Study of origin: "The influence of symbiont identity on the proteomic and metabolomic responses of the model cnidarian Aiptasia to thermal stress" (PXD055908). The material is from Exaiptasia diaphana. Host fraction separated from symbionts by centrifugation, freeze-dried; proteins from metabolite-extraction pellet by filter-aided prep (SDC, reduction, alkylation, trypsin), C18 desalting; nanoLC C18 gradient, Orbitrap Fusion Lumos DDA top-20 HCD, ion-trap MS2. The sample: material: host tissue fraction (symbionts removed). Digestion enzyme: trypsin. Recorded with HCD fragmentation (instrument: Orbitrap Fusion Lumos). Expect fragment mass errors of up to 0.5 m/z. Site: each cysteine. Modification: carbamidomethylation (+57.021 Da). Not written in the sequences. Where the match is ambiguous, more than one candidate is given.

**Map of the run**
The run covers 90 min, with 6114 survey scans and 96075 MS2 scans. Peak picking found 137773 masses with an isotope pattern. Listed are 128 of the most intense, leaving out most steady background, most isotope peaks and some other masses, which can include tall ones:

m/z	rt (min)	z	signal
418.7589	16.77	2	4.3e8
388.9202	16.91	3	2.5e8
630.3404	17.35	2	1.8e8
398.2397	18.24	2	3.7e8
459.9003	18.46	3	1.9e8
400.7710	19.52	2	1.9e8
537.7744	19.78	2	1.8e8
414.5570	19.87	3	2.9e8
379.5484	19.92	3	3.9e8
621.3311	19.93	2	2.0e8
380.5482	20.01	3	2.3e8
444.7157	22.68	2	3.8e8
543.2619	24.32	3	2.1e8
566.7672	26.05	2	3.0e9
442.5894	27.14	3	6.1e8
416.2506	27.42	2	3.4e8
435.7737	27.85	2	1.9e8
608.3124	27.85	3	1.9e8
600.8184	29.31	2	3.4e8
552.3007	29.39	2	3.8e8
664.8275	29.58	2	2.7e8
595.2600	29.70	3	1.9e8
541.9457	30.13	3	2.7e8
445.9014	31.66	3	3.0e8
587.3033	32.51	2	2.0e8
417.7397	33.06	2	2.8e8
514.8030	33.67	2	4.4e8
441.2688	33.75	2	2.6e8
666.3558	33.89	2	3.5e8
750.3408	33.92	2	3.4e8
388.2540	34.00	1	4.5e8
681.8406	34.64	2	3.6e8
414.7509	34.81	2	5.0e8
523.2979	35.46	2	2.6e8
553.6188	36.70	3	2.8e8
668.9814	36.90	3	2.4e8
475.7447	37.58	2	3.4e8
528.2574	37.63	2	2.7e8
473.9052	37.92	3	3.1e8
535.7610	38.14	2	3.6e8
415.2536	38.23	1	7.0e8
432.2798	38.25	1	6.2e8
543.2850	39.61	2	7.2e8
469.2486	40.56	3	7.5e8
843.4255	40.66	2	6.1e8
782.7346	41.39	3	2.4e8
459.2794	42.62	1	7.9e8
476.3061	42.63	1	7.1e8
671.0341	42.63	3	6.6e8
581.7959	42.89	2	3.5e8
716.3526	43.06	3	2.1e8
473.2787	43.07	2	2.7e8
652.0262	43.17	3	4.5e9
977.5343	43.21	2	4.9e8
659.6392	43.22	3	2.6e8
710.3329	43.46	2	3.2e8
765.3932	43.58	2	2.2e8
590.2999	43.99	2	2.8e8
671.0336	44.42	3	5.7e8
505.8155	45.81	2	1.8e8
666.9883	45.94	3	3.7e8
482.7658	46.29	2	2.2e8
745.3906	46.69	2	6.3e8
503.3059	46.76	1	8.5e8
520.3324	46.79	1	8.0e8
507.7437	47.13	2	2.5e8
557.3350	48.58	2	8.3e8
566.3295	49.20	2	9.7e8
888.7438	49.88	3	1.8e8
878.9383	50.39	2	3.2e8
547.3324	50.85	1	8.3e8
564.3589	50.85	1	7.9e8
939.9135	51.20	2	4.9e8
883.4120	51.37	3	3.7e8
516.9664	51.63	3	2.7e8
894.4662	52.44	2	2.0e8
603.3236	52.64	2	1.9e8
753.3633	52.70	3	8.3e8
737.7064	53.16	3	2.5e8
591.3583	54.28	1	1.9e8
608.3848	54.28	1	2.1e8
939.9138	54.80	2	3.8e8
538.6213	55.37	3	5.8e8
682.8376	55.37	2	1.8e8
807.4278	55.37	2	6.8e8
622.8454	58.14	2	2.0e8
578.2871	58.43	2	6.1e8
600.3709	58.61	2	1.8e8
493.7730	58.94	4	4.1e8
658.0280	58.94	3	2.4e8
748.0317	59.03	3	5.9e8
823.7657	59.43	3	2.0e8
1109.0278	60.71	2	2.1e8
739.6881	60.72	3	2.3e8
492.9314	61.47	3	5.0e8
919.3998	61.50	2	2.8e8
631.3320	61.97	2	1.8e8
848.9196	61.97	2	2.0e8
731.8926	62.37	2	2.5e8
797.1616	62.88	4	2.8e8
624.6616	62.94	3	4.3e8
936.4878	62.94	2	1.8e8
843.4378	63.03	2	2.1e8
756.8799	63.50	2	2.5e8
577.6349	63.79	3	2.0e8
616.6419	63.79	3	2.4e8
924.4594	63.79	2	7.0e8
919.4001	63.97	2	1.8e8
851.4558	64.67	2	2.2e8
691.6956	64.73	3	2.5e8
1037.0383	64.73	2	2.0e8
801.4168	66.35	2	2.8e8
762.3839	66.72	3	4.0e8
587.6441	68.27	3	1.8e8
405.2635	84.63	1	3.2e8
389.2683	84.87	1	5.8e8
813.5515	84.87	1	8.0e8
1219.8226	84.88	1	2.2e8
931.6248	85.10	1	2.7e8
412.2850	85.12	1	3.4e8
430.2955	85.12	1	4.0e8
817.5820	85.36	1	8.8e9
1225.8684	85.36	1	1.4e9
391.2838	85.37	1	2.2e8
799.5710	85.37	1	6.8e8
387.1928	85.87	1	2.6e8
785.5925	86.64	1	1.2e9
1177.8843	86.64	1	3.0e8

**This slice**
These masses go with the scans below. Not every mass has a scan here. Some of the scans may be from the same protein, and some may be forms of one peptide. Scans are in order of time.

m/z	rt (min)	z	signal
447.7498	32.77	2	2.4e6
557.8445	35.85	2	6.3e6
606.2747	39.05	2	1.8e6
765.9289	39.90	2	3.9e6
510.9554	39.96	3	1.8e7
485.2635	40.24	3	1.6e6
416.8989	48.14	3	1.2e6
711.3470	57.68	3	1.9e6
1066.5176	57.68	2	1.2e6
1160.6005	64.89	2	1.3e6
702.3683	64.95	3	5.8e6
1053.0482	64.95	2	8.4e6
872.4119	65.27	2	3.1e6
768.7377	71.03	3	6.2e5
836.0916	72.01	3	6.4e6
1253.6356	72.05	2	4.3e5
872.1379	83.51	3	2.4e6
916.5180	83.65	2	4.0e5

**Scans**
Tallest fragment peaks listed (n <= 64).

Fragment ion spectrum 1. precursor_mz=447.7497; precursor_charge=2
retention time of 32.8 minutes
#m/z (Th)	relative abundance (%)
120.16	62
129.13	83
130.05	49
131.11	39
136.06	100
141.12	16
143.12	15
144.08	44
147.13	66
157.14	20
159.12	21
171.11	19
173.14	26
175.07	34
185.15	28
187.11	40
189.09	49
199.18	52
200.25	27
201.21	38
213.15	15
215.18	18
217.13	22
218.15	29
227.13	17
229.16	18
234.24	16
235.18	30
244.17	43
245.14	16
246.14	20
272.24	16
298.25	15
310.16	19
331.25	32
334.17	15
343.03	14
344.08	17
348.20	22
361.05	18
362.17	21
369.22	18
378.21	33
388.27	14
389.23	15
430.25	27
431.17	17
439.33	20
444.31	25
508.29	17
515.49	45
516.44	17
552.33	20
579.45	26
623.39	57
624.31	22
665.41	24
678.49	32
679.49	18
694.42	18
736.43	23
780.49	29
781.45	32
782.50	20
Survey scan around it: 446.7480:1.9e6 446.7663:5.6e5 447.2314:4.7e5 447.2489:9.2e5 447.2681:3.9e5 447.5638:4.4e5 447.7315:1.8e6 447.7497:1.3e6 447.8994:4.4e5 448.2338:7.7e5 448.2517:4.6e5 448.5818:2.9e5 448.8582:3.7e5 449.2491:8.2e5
Annotated peaks: immonium Y at 136.06 | y1-H2O at 129.13 | y1 at 147.13 | b2-H2O at 199.18 | a2 at 189.09 | y5 at 515.49 | y6 at 678.49 | y3 at 331.25 | y2 at 218.15 | y4 at 444.31 | b2 at 217.13 | b3-H2O at 362.17 | y6 13C at 679.49 | y5 13C at 516.44
Peptide matches:
- DTYAILAK, probability 99%

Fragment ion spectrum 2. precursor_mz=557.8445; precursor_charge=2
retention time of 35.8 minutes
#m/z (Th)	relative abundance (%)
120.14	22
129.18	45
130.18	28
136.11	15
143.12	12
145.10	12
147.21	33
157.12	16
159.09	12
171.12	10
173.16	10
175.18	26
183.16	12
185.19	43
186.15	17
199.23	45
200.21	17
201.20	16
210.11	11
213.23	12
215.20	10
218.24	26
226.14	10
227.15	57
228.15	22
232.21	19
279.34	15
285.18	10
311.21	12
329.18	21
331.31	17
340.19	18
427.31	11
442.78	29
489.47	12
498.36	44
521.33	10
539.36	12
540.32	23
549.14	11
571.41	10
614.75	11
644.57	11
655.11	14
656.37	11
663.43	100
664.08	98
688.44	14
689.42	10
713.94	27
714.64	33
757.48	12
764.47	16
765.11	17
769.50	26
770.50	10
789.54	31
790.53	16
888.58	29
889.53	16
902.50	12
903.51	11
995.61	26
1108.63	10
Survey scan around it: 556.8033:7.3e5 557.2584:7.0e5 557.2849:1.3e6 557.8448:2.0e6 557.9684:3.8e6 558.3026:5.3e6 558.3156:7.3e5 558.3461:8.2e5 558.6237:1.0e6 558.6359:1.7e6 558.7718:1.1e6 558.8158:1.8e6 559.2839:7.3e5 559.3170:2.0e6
Annotated peaks: b2 at 227.15 | y1-H2O at 129.18 | a2 at 199.23 | y1 at 147.21 | y9 at 789.54 | y10 at 888.58 | y9 13C at 790.53 | y10 13C at 889.53 | y8 at 688.44 | parent-H2O²⁺ at 549.14 | b4 at 427.31 | y3-H2O at 285.18
Peptide matches:
- ILVTGGTGLVGK, probability 90%

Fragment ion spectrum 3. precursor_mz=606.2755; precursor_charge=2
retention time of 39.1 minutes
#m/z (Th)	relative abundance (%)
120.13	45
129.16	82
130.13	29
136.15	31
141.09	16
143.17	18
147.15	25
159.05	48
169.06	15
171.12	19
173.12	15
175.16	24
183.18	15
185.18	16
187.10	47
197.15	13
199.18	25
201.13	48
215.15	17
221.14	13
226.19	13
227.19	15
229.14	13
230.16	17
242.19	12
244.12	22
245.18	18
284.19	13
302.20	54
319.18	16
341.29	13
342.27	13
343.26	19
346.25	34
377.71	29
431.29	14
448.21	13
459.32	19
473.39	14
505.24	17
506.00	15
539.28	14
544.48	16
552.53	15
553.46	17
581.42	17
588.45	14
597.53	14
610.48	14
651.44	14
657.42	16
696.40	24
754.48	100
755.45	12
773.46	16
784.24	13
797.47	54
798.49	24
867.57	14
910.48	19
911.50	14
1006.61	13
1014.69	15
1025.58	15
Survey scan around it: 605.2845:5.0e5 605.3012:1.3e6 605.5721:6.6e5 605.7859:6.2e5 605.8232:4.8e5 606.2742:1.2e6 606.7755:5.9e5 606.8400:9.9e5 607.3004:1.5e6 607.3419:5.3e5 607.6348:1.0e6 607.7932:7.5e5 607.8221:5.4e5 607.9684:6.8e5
Annotated peaks: y1-H2O at 129.16 | b3 at 302.20 | y7 at 797.47 | a2 at 159.05 | b2 at 187.10 | immonium F at 120.13 | y1 at 147.15 | y7 13C at 798.49 | y6 at 696.40 | y8 at 910.48 | y2-H2O at 230.16 | y5 at 581.42 | y3 at 319.18 | b2-H2O at 169.06 | y9 at 1025.58 | parent-H2O²⁺ at 597.53 | b3-H2O at 284.19
Peptide matches:
- DADLTDFDATK, probability 98%

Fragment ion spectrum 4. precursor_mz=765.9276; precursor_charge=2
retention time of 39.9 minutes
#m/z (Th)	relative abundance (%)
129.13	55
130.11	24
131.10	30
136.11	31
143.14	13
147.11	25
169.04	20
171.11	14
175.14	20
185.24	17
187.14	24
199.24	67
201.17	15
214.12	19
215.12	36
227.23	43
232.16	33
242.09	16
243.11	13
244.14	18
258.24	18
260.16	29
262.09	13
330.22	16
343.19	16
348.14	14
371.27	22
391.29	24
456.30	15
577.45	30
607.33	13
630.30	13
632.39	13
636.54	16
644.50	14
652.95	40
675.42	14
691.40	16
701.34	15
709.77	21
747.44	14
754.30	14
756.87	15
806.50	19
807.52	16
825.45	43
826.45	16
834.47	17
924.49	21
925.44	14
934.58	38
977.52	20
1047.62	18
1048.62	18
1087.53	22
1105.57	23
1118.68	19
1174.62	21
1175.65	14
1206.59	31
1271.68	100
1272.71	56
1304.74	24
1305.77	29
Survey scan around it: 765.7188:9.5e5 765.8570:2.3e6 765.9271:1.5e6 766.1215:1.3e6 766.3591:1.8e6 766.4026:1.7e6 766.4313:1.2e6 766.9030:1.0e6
Annotated peaks: b12 at 1271.68 | a2 at 199.24 | b12 13C at 1272.71 | y1-H2O at 129.13 | b2 at 227.23 | y12²⁺ at 652.95 | y8 at 934.58 | immonium Y at 136.11 | y5 at 577.45 | y2 at 260.16 | y1 at 147.11 | y12 at 1304.74 | y7 at 806.50 | y10 at 1118.68 | y9 at 1047.62 | y6 at 691.40 | b12²⁺ at 636.54 | parent-H2O²⁺ at 756.87 | a5 at 456.30
Peptide matches:
- LLGEALKDNPGYLK, probability 99%

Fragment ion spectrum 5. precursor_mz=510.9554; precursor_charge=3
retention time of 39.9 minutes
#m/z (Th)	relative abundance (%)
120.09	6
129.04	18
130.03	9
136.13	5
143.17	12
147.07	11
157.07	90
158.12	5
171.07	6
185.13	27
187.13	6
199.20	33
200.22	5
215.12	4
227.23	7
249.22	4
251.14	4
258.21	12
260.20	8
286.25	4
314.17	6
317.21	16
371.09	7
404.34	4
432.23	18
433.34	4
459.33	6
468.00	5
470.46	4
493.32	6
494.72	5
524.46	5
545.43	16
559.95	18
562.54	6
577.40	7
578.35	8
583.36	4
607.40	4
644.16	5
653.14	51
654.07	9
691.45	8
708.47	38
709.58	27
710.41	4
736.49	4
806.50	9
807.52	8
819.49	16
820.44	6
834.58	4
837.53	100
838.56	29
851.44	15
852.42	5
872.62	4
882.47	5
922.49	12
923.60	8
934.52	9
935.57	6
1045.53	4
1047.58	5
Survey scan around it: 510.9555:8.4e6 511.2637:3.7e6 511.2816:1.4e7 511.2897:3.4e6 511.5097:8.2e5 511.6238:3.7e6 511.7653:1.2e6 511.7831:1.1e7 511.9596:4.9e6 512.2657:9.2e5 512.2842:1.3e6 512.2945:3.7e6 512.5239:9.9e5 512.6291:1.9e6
The same neutral mass as scan 4, at another charge and at about the same time. Recurring here: scan 4's y1, y2, y5, y6, y7, y8, y9 and y12²⁺.
Annotated peaks: y12²⁺ at 653.14 | a2 at 199.20 | y1-H2O at 129.04 | y10²⁺ at 559.95 | y1 at 147.07 | y8 at 934.52 | y7 at 806.50 | y2 at 260.20 | y6 at 691.45 | y5 at 577.40 | b2 at 227.23 | y8 13C at 935.57 | y9 at 1047.58 | y9²⁺ at 524.46 | immonium Y at 136.13
Peptide matches:
- LLGEALKDNPGYLK, probability 99%

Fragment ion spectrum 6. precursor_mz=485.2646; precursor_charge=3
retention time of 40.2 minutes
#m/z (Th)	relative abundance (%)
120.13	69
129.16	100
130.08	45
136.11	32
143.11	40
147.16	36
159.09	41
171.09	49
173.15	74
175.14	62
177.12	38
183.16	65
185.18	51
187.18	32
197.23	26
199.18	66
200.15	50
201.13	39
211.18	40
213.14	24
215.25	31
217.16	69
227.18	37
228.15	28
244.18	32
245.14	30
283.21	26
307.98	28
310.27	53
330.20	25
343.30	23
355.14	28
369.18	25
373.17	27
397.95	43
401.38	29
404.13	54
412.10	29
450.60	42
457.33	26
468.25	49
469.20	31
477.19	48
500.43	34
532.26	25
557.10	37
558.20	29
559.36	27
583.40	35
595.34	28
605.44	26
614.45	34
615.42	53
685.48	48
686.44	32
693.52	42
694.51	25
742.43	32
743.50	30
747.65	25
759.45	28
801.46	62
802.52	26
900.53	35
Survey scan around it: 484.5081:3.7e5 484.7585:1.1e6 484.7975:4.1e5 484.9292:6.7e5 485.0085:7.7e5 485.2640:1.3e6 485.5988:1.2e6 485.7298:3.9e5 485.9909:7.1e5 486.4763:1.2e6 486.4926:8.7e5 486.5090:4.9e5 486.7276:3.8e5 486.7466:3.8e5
Annotated peaks: a2 at 217.16 | y7 at 801.46 | y1 at 175.14 | y11³⁺ at 404.13 | y6 at 615.42 | immonium W at 159.09 | y10²⁺ at 557.10 | y8 at 900.53 | y9²⁺ at 500.43 | y7²⁺ at 401.38 | y7 13C at 802.52 | y4 at 457.33 | y11²⁺ at 605.44
Peptide matches:
- DEPLVVWGTGKPR, probability 99%

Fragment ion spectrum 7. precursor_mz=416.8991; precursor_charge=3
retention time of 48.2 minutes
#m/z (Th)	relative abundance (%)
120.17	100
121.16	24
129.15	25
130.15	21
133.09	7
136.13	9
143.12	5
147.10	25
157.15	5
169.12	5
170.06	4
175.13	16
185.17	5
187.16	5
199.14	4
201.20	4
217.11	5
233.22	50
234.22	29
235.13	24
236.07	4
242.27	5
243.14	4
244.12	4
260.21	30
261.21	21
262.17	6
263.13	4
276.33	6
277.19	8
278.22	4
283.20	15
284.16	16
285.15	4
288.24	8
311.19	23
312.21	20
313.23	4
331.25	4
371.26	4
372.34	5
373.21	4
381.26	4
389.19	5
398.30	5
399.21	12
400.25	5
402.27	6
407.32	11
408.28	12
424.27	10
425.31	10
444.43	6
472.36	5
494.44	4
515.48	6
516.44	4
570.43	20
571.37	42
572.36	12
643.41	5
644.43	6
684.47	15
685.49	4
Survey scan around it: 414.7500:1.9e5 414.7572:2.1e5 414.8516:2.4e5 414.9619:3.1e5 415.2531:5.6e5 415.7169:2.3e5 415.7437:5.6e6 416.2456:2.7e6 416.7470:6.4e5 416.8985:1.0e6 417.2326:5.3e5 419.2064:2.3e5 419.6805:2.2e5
Annotated peaks: immonium F at 120.17 | y2 at 260.21 | y1 at 147.10 | y1-H2O at 129.15 | b7²⁺ at 424.27 | y6 at 644.43 | y5 at 515.48 | y8²⁺ at 444.43 | y4 at 402.27 | y3 at 331.25
Peptide matches:
- DFVDKELAAIK, probability 95%

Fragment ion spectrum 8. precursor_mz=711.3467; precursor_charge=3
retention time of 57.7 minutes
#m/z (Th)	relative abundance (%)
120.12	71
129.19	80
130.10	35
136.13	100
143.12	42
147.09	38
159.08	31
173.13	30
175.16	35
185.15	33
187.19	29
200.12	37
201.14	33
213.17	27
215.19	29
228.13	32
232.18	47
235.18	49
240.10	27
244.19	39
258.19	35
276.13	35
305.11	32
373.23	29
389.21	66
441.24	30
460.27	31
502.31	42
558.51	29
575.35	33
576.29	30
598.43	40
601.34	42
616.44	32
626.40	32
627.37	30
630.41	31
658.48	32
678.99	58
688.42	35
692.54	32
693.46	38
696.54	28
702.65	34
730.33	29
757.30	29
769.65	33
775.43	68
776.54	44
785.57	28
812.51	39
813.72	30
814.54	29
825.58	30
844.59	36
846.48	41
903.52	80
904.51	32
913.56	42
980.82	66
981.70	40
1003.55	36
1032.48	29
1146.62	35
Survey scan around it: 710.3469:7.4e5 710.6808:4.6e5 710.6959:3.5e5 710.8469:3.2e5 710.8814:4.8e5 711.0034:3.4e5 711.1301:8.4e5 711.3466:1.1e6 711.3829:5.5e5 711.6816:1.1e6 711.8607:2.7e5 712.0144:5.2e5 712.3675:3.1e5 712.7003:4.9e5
Annotated peaks: y9 at 903.52 | y7 at 775.43 | b3 at 389.21 | y2 at 232.18 | y7 13C at 776.54 | b4 at 502.31 | b5 at 601.34 | y8 at 846.48 | y6 at 688.42 | y11 at 1146.62 | y1 at 175.16 | y14²⁺ at 702.65 | y5 at 575.35 | y9 13C at 904.51 | y4 at 460.27 | y15-H2O²⁺ or y7-H2O at 757.30 | y2-NH3 at 215.19
Peptide matches:
- ICDIVQTGVDQGASLDLDGR, probability 99%

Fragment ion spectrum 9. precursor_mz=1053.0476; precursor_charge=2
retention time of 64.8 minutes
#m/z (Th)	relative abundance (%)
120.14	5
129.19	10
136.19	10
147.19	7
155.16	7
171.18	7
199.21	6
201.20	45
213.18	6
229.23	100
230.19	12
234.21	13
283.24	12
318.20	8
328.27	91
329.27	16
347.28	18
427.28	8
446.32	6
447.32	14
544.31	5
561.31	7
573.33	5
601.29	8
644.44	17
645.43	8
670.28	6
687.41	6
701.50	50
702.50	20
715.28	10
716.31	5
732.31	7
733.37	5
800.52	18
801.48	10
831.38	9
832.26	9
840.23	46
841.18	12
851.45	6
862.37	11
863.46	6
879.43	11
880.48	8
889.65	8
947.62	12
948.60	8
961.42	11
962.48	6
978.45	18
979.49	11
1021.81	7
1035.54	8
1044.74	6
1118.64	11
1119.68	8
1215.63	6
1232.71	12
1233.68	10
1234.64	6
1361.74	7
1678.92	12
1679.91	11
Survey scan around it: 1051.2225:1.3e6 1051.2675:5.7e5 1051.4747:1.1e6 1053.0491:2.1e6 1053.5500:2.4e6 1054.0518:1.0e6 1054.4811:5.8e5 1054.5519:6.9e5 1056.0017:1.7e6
Annotated peaks: b2 at 229.23 | b3 at 328.27 | y7 at 701.50 | y16²⁺ at 840.23 | a2 at 201.20 | y7 13C at 702.50 | y3 at 347.28 | y8 at 800.52 | y6 at 644.44 | y2 at 234.21 | y9 at 947.62 | y12 at 1232.71 | y16 at 1678.92 | y11 at 1118.64 | y16 13C at 1679.91 | y1-H2O at 129.19 | immonium Y at 136.19 | y12 13C at 1233.68 | y8 13C at 801.48 | y9 13C at 948.60 | y6 13C at 645.43 | b4 at 427.28 | y17²⁺ at 889.65 | y11 13C at 1119.68 | y1 at 147.19 | y13 at 1361.74 | y4 at 446.32 | y12-NH3 at 1215.63 | immonium F at 120.14
Peptide matches:
- DIVVPGYENGNFVGPTVLSK, probability 99%

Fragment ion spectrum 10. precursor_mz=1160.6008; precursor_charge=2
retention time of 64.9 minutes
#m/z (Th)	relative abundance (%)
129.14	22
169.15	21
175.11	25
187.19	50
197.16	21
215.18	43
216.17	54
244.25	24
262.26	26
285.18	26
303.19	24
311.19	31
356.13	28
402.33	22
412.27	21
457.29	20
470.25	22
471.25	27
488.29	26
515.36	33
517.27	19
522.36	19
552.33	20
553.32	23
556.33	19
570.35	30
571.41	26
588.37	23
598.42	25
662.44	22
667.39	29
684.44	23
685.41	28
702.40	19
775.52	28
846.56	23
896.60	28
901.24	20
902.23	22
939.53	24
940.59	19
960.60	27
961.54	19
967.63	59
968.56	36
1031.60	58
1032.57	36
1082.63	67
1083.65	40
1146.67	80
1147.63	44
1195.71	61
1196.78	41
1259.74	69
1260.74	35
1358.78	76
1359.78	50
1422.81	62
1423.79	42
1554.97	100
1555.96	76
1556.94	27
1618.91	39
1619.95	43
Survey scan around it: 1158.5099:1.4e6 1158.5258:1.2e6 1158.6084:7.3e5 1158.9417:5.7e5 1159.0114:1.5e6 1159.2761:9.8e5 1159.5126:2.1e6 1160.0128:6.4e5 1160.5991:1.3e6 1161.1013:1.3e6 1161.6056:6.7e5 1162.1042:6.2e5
Annotated peaks: y10 at 1146.67 | y11 at 1259.74 | y12 at 1422.81 | y9 at 1031.60 | a2 at 187.19 | y10 13C at 1147.63 | y14 13C at 1619.95 | b2 at 215.18 | y12 13C at 1423.79 | y14 at 1618.91 | y9 13C at 1032.57 | y11 13C at 1260.74 | y4 at 515.36 | b6-H2O at 570.35 | b7-NH3 at 685.41 | y6 at 775.52 | y8 at 960.60 | b3-NH3 at 285.18 | y1 at 175.11 | b6 at 588.37 | b7-H2O at 684.44 | y7 at 846.56 | y5 at 662.44 | y3 at 402.33 | b4-H2O at 412.27 | b2-H2O at 197.16 | b5 at 517.27 | b7 at 702.40 | y8 13C at 961.54
Peptide matches:
- TISQSANPVYLDANALM(ox)LNLR, probability 99%

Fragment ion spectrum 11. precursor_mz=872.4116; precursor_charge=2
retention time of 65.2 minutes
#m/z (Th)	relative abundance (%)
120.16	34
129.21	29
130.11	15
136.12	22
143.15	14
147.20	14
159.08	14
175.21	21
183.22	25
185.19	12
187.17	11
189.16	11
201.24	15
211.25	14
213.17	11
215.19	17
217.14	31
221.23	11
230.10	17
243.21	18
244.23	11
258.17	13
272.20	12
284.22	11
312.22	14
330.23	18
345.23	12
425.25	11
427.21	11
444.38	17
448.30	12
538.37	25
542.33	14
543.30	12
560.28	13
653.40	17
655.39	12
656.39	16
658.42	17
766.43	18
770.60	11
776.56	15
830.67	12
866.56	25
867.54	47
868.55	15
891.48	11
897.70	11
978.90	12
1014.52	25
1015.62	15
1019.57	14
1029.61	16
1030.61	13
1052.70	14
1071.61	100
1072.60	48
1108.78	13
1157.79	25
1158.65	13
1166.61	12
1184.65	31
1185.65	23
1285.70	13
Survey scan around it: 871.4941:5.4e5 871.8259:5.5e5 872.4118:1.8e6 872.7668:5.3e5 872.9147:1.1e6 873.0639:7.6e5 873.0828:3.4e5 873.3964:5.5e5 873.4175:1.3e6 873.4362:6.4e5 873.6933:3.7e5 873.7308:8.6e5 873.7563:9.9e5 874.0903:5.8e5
Annotated peaks: y9 at 1071.61 | y9 13C at 1072.60 | y7 at 867.54 | immonium F at 120.16 | y10 at 1184.65 | y8 at 1014.52 | y4 at 538.37 | y10 13C at 1185.65 | immonium Y at 136.12 | y1 at 175.21 | y6 at 766.43 | y5 at 653.40 | b2 at 230.10 | b6-NH3 at 656.39 | y8 13C at 1015.62 | y7 13C at 868.55 | b5-H2O at 542.33 | y11 at 1285.70 | b5 at 560.28 | b3 at 345.23 | b6-H2O at 655.39 | b2-NH3 at 213.17 | y3 at 425.25
Peptide matches:
- NDDNTLGFTLDLYSR, probability 99%

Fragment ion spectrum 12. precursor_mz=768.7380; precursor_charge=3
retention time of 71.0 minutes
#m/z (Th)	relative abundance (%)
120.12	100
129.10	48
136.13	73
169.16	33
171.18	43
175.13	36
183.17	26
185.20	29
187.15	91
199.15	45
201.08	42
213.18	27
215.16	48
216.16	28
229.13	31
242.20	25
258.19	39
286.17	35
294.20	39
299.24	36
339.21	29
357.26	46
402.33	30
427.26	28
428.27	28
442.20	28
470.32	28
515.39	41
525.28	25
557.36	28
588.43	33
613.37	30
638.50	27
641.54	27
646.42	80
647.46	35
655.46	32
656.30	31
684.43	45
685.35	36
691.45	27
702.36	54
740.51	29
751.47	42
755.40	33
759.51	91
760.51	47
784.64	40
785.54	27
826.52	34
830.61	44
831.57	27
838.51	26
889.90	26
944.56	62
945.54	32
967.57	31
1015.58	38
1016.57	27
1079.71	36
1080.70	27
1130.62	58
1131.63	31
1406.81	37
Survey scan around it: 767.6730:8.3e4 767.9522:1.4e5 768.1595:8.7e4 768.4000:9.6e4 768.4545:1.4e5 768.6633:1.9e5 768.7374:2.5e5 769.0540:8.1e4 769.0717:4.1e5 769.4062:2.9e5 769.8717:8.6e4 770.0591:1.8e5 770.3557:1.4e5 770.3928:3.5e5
Against scan 10, this peptide measures about 15.99 Da lighter. Recurring here: scan 10's b2, b7, y1, y3 and y4. Shifted by that mass: that scan's y5 to 646.42, y6 to 759.51, y7 to 830.61, y8 to 944.56, y9 to 1015.58.
Annotated peaks: y6 at 759.51 | a2 at 187.15 | y5 at 646.42 | immonium Y at 136.13 | y8 at 944.56 | y10 at 1130.62 | b7 at 702.36 | b2 at 215.16 | y6 13C at 760.51 | y7 at 830.61 | y4 at 515.39 | y4²⁺ at 258.19 | y9 at 1015.58 | y12 at 1406.81 | y1 at 175.13 | y5 13C at 647.46 | y8 13C at 945.54 | y10 13C at 1131.63 | y3 at 402.33 | y11-H2O²⁺ at 613.37 | y9 13C at 1016.57 | y7 13C at 831.57
Peptide matches:
- TISQSANPVYLDANALMLNLR, probability 99%

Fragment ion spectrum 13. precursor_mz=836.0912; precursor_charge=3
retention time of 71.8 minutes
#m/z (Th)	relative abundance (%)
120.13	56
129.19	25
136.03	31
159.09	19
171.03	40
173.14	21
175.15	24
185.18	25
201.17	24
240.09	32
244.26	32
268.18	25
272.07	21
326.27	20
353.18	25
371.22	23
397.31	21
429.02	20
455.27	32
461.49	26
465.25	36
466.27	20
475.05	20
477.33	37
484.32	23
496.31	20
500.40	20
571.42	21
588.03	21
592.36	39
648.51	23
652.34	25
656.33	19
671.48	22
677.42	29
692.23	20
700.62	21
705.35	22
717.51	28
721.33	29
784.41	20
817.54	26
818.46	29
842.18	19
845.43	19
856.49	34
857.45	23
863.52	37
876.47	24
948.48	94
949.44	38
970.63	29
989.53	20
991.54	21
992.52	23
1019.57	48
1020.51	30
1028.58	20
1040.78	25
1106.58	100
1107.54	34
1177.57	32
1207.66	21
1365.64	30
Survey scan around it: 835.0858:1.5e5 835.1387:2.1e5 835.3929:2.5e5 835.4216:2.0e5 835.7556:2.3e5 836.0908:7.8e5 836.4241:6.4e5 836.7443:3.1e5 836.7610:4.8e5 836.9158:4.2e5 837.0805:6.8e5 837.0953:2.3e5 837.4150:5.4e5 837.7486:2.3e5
Annotated peaks: y10 at 1106.58 | y8 at 948.48 | y9 at 1019.57 | b2 at 171.03 | y5 at 592.36 | y8 13C at 949.44 | y4 at 477.33 | y10 13C at 1107.54 | y11 at 1177.57 | y13 at 1365.64 | y9 13C at 1020.51 | y6 at 721.33 | b7-H2O at 652.34 | b4-H2O at 353.18 | y1 at 175.15 | b4 at 371.22 | b5 at 484.32 | b12²⁺ at 571.42 | y8²⁺ at 475.05 | b11 at 1028.58
Peptide matches:
- VALSLGELSSALSTASAINEDSTNR, probability 99%

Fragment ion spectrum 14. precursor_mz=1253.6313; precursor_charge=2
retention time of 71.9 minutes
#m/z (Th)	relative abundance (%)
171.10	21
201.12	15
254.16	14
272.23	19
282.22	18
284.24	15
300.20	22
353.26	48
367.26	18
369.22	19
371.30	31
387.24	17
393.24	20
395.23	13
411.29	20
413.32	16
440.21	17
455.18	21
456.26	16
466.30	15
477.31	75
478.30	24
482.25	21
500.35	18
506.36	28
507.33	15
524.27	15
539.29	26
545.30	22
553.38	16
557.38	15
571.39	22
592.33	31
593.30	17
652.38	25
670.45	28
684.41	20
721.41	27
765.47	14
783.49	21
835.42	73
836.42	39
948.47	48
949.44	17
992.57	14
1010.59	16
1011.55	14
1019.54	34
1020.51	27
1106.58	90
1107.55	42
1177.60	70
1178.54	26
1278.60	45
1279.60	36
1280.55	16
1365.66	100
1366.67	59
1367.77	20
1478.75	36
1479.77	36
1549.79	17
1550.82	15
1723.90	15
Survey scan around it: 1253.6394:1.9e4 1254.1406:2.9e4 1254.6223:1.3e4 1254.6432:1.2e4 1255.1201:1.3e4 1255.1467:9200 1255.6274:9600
Same neutral mass as scan 13, at another charge and at about the same time. Recurring here: scan 13's y4, y5, y6, y8, y9, y10, y11 and y13.
Annotated peaks: y13 at 1365.66 | y10 at 1106.58 | y4 at 477.31 | y7 at 835.42 | y11 at 1177.60 | y13 13C at 1366.67 | b4-H2O at 353.26 | y8 at 948.47 | y12 at 1278.60 | y10 13C at 1107.55 | y7 13C at 836.42 | y14 13C at 1479.77 | y14 at 1478.75 | y12 13C at 1279.60 | y9 at 1019.54 | y5 at 592.33 | b4 at 371.30 | b7 at 670.45 | y9 13C at 1020.51 | y6 at 721.41 | y11 13C at 1178.54 | b7-H2O at 652.38 | y4 13C at 478.30 | b2 at 171.10 | b8 at 783.49 | y2-NH3 at 272.23 | y15 at 1549.79 | y8 13C at 949.44 | b11-H2O at 1010.59 | b3 at 284.24 | b5-H2O at 466.30 | y17 at 1723.90 | y15 13C at 1550.82 | b8-H2O at 765.47
Peptide matches:
- VALSLGELSSALSTASAINEDSTNR, probability 99%

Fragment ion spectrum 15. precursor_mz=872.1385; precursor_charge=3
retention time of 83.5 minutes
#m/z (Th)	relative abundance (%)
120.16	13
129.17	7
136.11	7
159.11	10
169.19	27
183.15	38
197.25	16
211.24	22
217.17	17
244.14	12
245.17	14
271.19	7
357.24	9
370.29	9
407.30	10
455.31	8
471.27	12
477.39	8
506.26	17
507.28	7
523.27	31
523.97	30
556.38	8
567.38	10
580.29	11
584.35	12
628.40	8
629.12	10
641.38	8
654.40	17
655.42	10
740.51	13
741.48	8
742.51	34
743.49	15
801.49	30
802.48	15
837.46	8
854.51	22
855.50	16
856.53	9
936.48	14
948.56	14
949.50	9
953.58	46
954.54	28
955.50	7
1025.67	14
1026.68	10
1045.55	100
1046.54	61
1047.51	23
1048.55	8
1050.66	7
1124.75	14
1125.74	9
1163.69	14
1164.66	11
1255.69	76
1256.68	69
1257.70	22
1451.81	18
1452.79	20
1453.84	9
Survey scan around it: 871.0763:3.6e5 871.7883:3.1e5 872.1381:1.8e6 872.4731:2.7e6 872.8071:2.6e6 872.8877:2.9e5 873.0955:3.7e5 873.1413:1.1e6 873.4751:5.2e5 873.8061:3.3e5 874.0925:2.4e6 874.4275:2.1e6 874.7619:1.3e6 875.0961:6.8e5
Annotated peaks: y9 at 1045.55 | y11 at 1255.69 | y11 13C at 1256.68 | y9 13C at 1046.54 | b10 at 953.58 | y9²⁺ at 523.27 | y7 at 801.49 | b10 13C at 954.54 | b2-H2O at 169.19 | b9 at 854.51 | y13 at 1451.81 | y6 at 654.40 | y7 13C at 802.48 | y2-NH3 at 245.17 | y8 at 948.56 | b12 at 1163.69 | b10-NH3 at 936.48 | b8 at 740.51 | immonium F at 120.16 | b6 at 584.35 | b5 at 471.27 | y2-H2O at 244.14 | b12 13C at 1164.66 | a2 at 159.11 | y5 at 567.38 | y8 13C at 949.50 | y11²⁺ at 628.40 | a6 at 556.38 | b10²⁺ at 477.39 | b9-NH3 at 837.46 | b7 at 641.38 | b8 13C at 741.48 | b11 at 1050.66
Peptide matches:
- ADVGQIGVNVPIPVPLPFFSFTGSR, probability 99%

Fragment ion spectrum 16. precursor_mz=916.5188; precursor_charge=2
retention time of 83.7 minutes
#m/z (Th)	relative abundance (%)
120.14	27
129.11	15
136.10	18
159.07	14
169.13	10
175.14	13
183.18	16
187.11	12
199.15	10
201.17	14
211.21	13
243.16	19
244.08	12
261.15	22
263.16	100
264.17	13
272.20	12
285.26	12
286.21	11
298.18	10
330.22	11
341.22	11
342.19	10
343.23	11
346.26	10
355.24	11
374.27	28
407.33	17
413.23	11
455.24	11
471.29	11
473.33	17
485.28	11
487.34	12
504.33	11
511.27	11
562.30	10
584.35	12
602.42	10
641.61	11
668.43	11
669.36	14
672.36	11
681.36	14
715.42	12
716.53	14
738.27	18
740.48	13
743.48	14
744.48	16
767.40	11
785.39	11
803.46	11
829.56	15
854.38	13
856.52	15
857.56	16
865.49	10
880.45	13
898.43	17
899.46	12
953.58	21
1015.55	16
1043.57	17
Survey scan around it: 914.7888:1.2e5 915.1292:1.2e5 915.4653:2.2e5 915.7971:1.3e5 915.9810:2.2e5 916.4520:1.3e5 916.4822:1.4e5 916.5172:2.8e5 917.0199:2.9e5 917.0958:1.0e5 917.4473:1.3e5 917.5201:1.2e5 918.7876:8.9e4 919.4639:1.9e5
Relative to scan 15, the neutral mass is about 782.37 Da lighter. Shared peaks include scan 15's b5, b6, b8, b9 and b10. Moved by the same mass: scan 15's y9 to 263.16 (y2 here), y11 to 473.33 (y4 here), y13 to 669.36 (y6 here).
Annotated peaks: y2 at 263.16 | immonium F at 120.14 | b10 at 953.58 | y4 at 473.33 | y6 at 669.36 | a2 at 159.07 | b9 at 854.38 | b8 at 740.48 | b2 at 187.11 | b6 at 584.35 | b5 at 471.29 | b4 at 343.23 | y4-H2O at 455.24 | b2-H2O at 169.13
Peptide matches:
- ADVGQIGVNVPIPVPLPF, probability 99%

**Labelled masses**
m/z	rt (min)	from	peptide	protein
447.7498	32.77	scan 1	DTYAILAK	PX domain-containing protein (A0A913XGQ7)
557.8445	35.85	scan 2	ILVTGGTGLVGK	GDP-L-fucose synthase (A0A913WTQ8)
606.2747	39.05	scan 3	DADLTDFDATK	GDP-L-fucose synthase (A0A913WTQ8)
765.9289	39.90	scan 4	LLGEALKDNPGYLK	Prohibitin (A0A913XE71)
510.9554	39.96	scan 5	LLGEALKDNPGYLK	Prohibitin (A0A913XE71)
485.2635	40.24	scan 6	DEPLVVWGTGKPR	GDP-L-fucose synthase (A0A913WTQ8)
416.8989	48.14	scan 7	DFVDKELAAIK	PX domain-containing protein (A0A913XGQ7)
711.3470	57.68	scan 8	ICDIVQTGVDQGASLDLDGR	methylmalonate-semialdehyde dehydrogenase (CoA acylating) (A0A913X591)
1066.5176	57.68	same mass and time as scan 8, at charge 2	ICDIVQTGVDQGASLDLDGR	methylmalonate-semialdehyde dehydrogenase (CoA acylating) (A0A913X591)
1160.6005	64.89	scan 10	TISQSANPVYLDANALM(ox)LNLR	Prohibitin (A0A913XE71)
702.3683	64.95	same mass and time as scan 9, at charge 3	DIVVPGYENGNFVGPTVLSK	methylmalonate-semialdehyde dehydrogenase (CoA acylating) (A0A913X591)
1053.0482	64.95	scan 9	DIVVPGYENGNFVGPTVLSK	methylmalonate-semialdehyde dehydrogenase (CoA acylating) (A0A913X591)
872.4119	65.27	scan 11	NDDNTLGFTLDLYSR	PX domain-containing protein (A0A913XGQ7)
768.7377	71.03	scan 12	TISQSANPVYLDANALMLNLR	Prohibitin (A0A913XE71)
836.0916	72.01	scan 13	VALSLGELSSALSTASAINEDSTNR	PX domain-containing protein (A0A913XGQ7)
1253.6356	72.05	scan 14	VALSLGELSSALSTASAINEDSTNR	PX domain-containing protein (A0A913XGQ7)
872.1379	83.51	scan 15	ADVGQIGVNVPIPVPLPFFSFTGSR	methylmalonate-semialdehyde dehydrogenase (CoA acylating) (A0A913X591)
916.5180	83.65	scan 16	ADVGQIGVNVPIPVPLPF	methylmalonate-semialdehyde dehydrogenase (CoA acylating) (A0A913X591)

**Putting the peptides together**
- Scans 1, 7, 11, 13 and 14: 4 peptides of PX domain-containing protein (A0A913XGQ7). These scans cover residues 180-190, 206-230, 255-269 and 356-363 of its 374 residues.
- Scans 2, 3 and 6: 3 peptides of GDP-L-fucose synthase (A0A913WTQ8). These scans cover residues 8-19, 43-53 and 200-212 of its 319 residues.
- Scans 4, 5, 10 and 12: 2 peptides of Prohibitin (A0A913XE71). These scans cover residues 236-249 and 262-282 of its 298 residues.
- Scans 8, 9, 15 and 16: 4 peptides of methylmalonate-semialdehyde dehydrogenase (CoA acylating) (A0A913X591). These scans cover residues 355-394 and 452-476 of its 523 residues.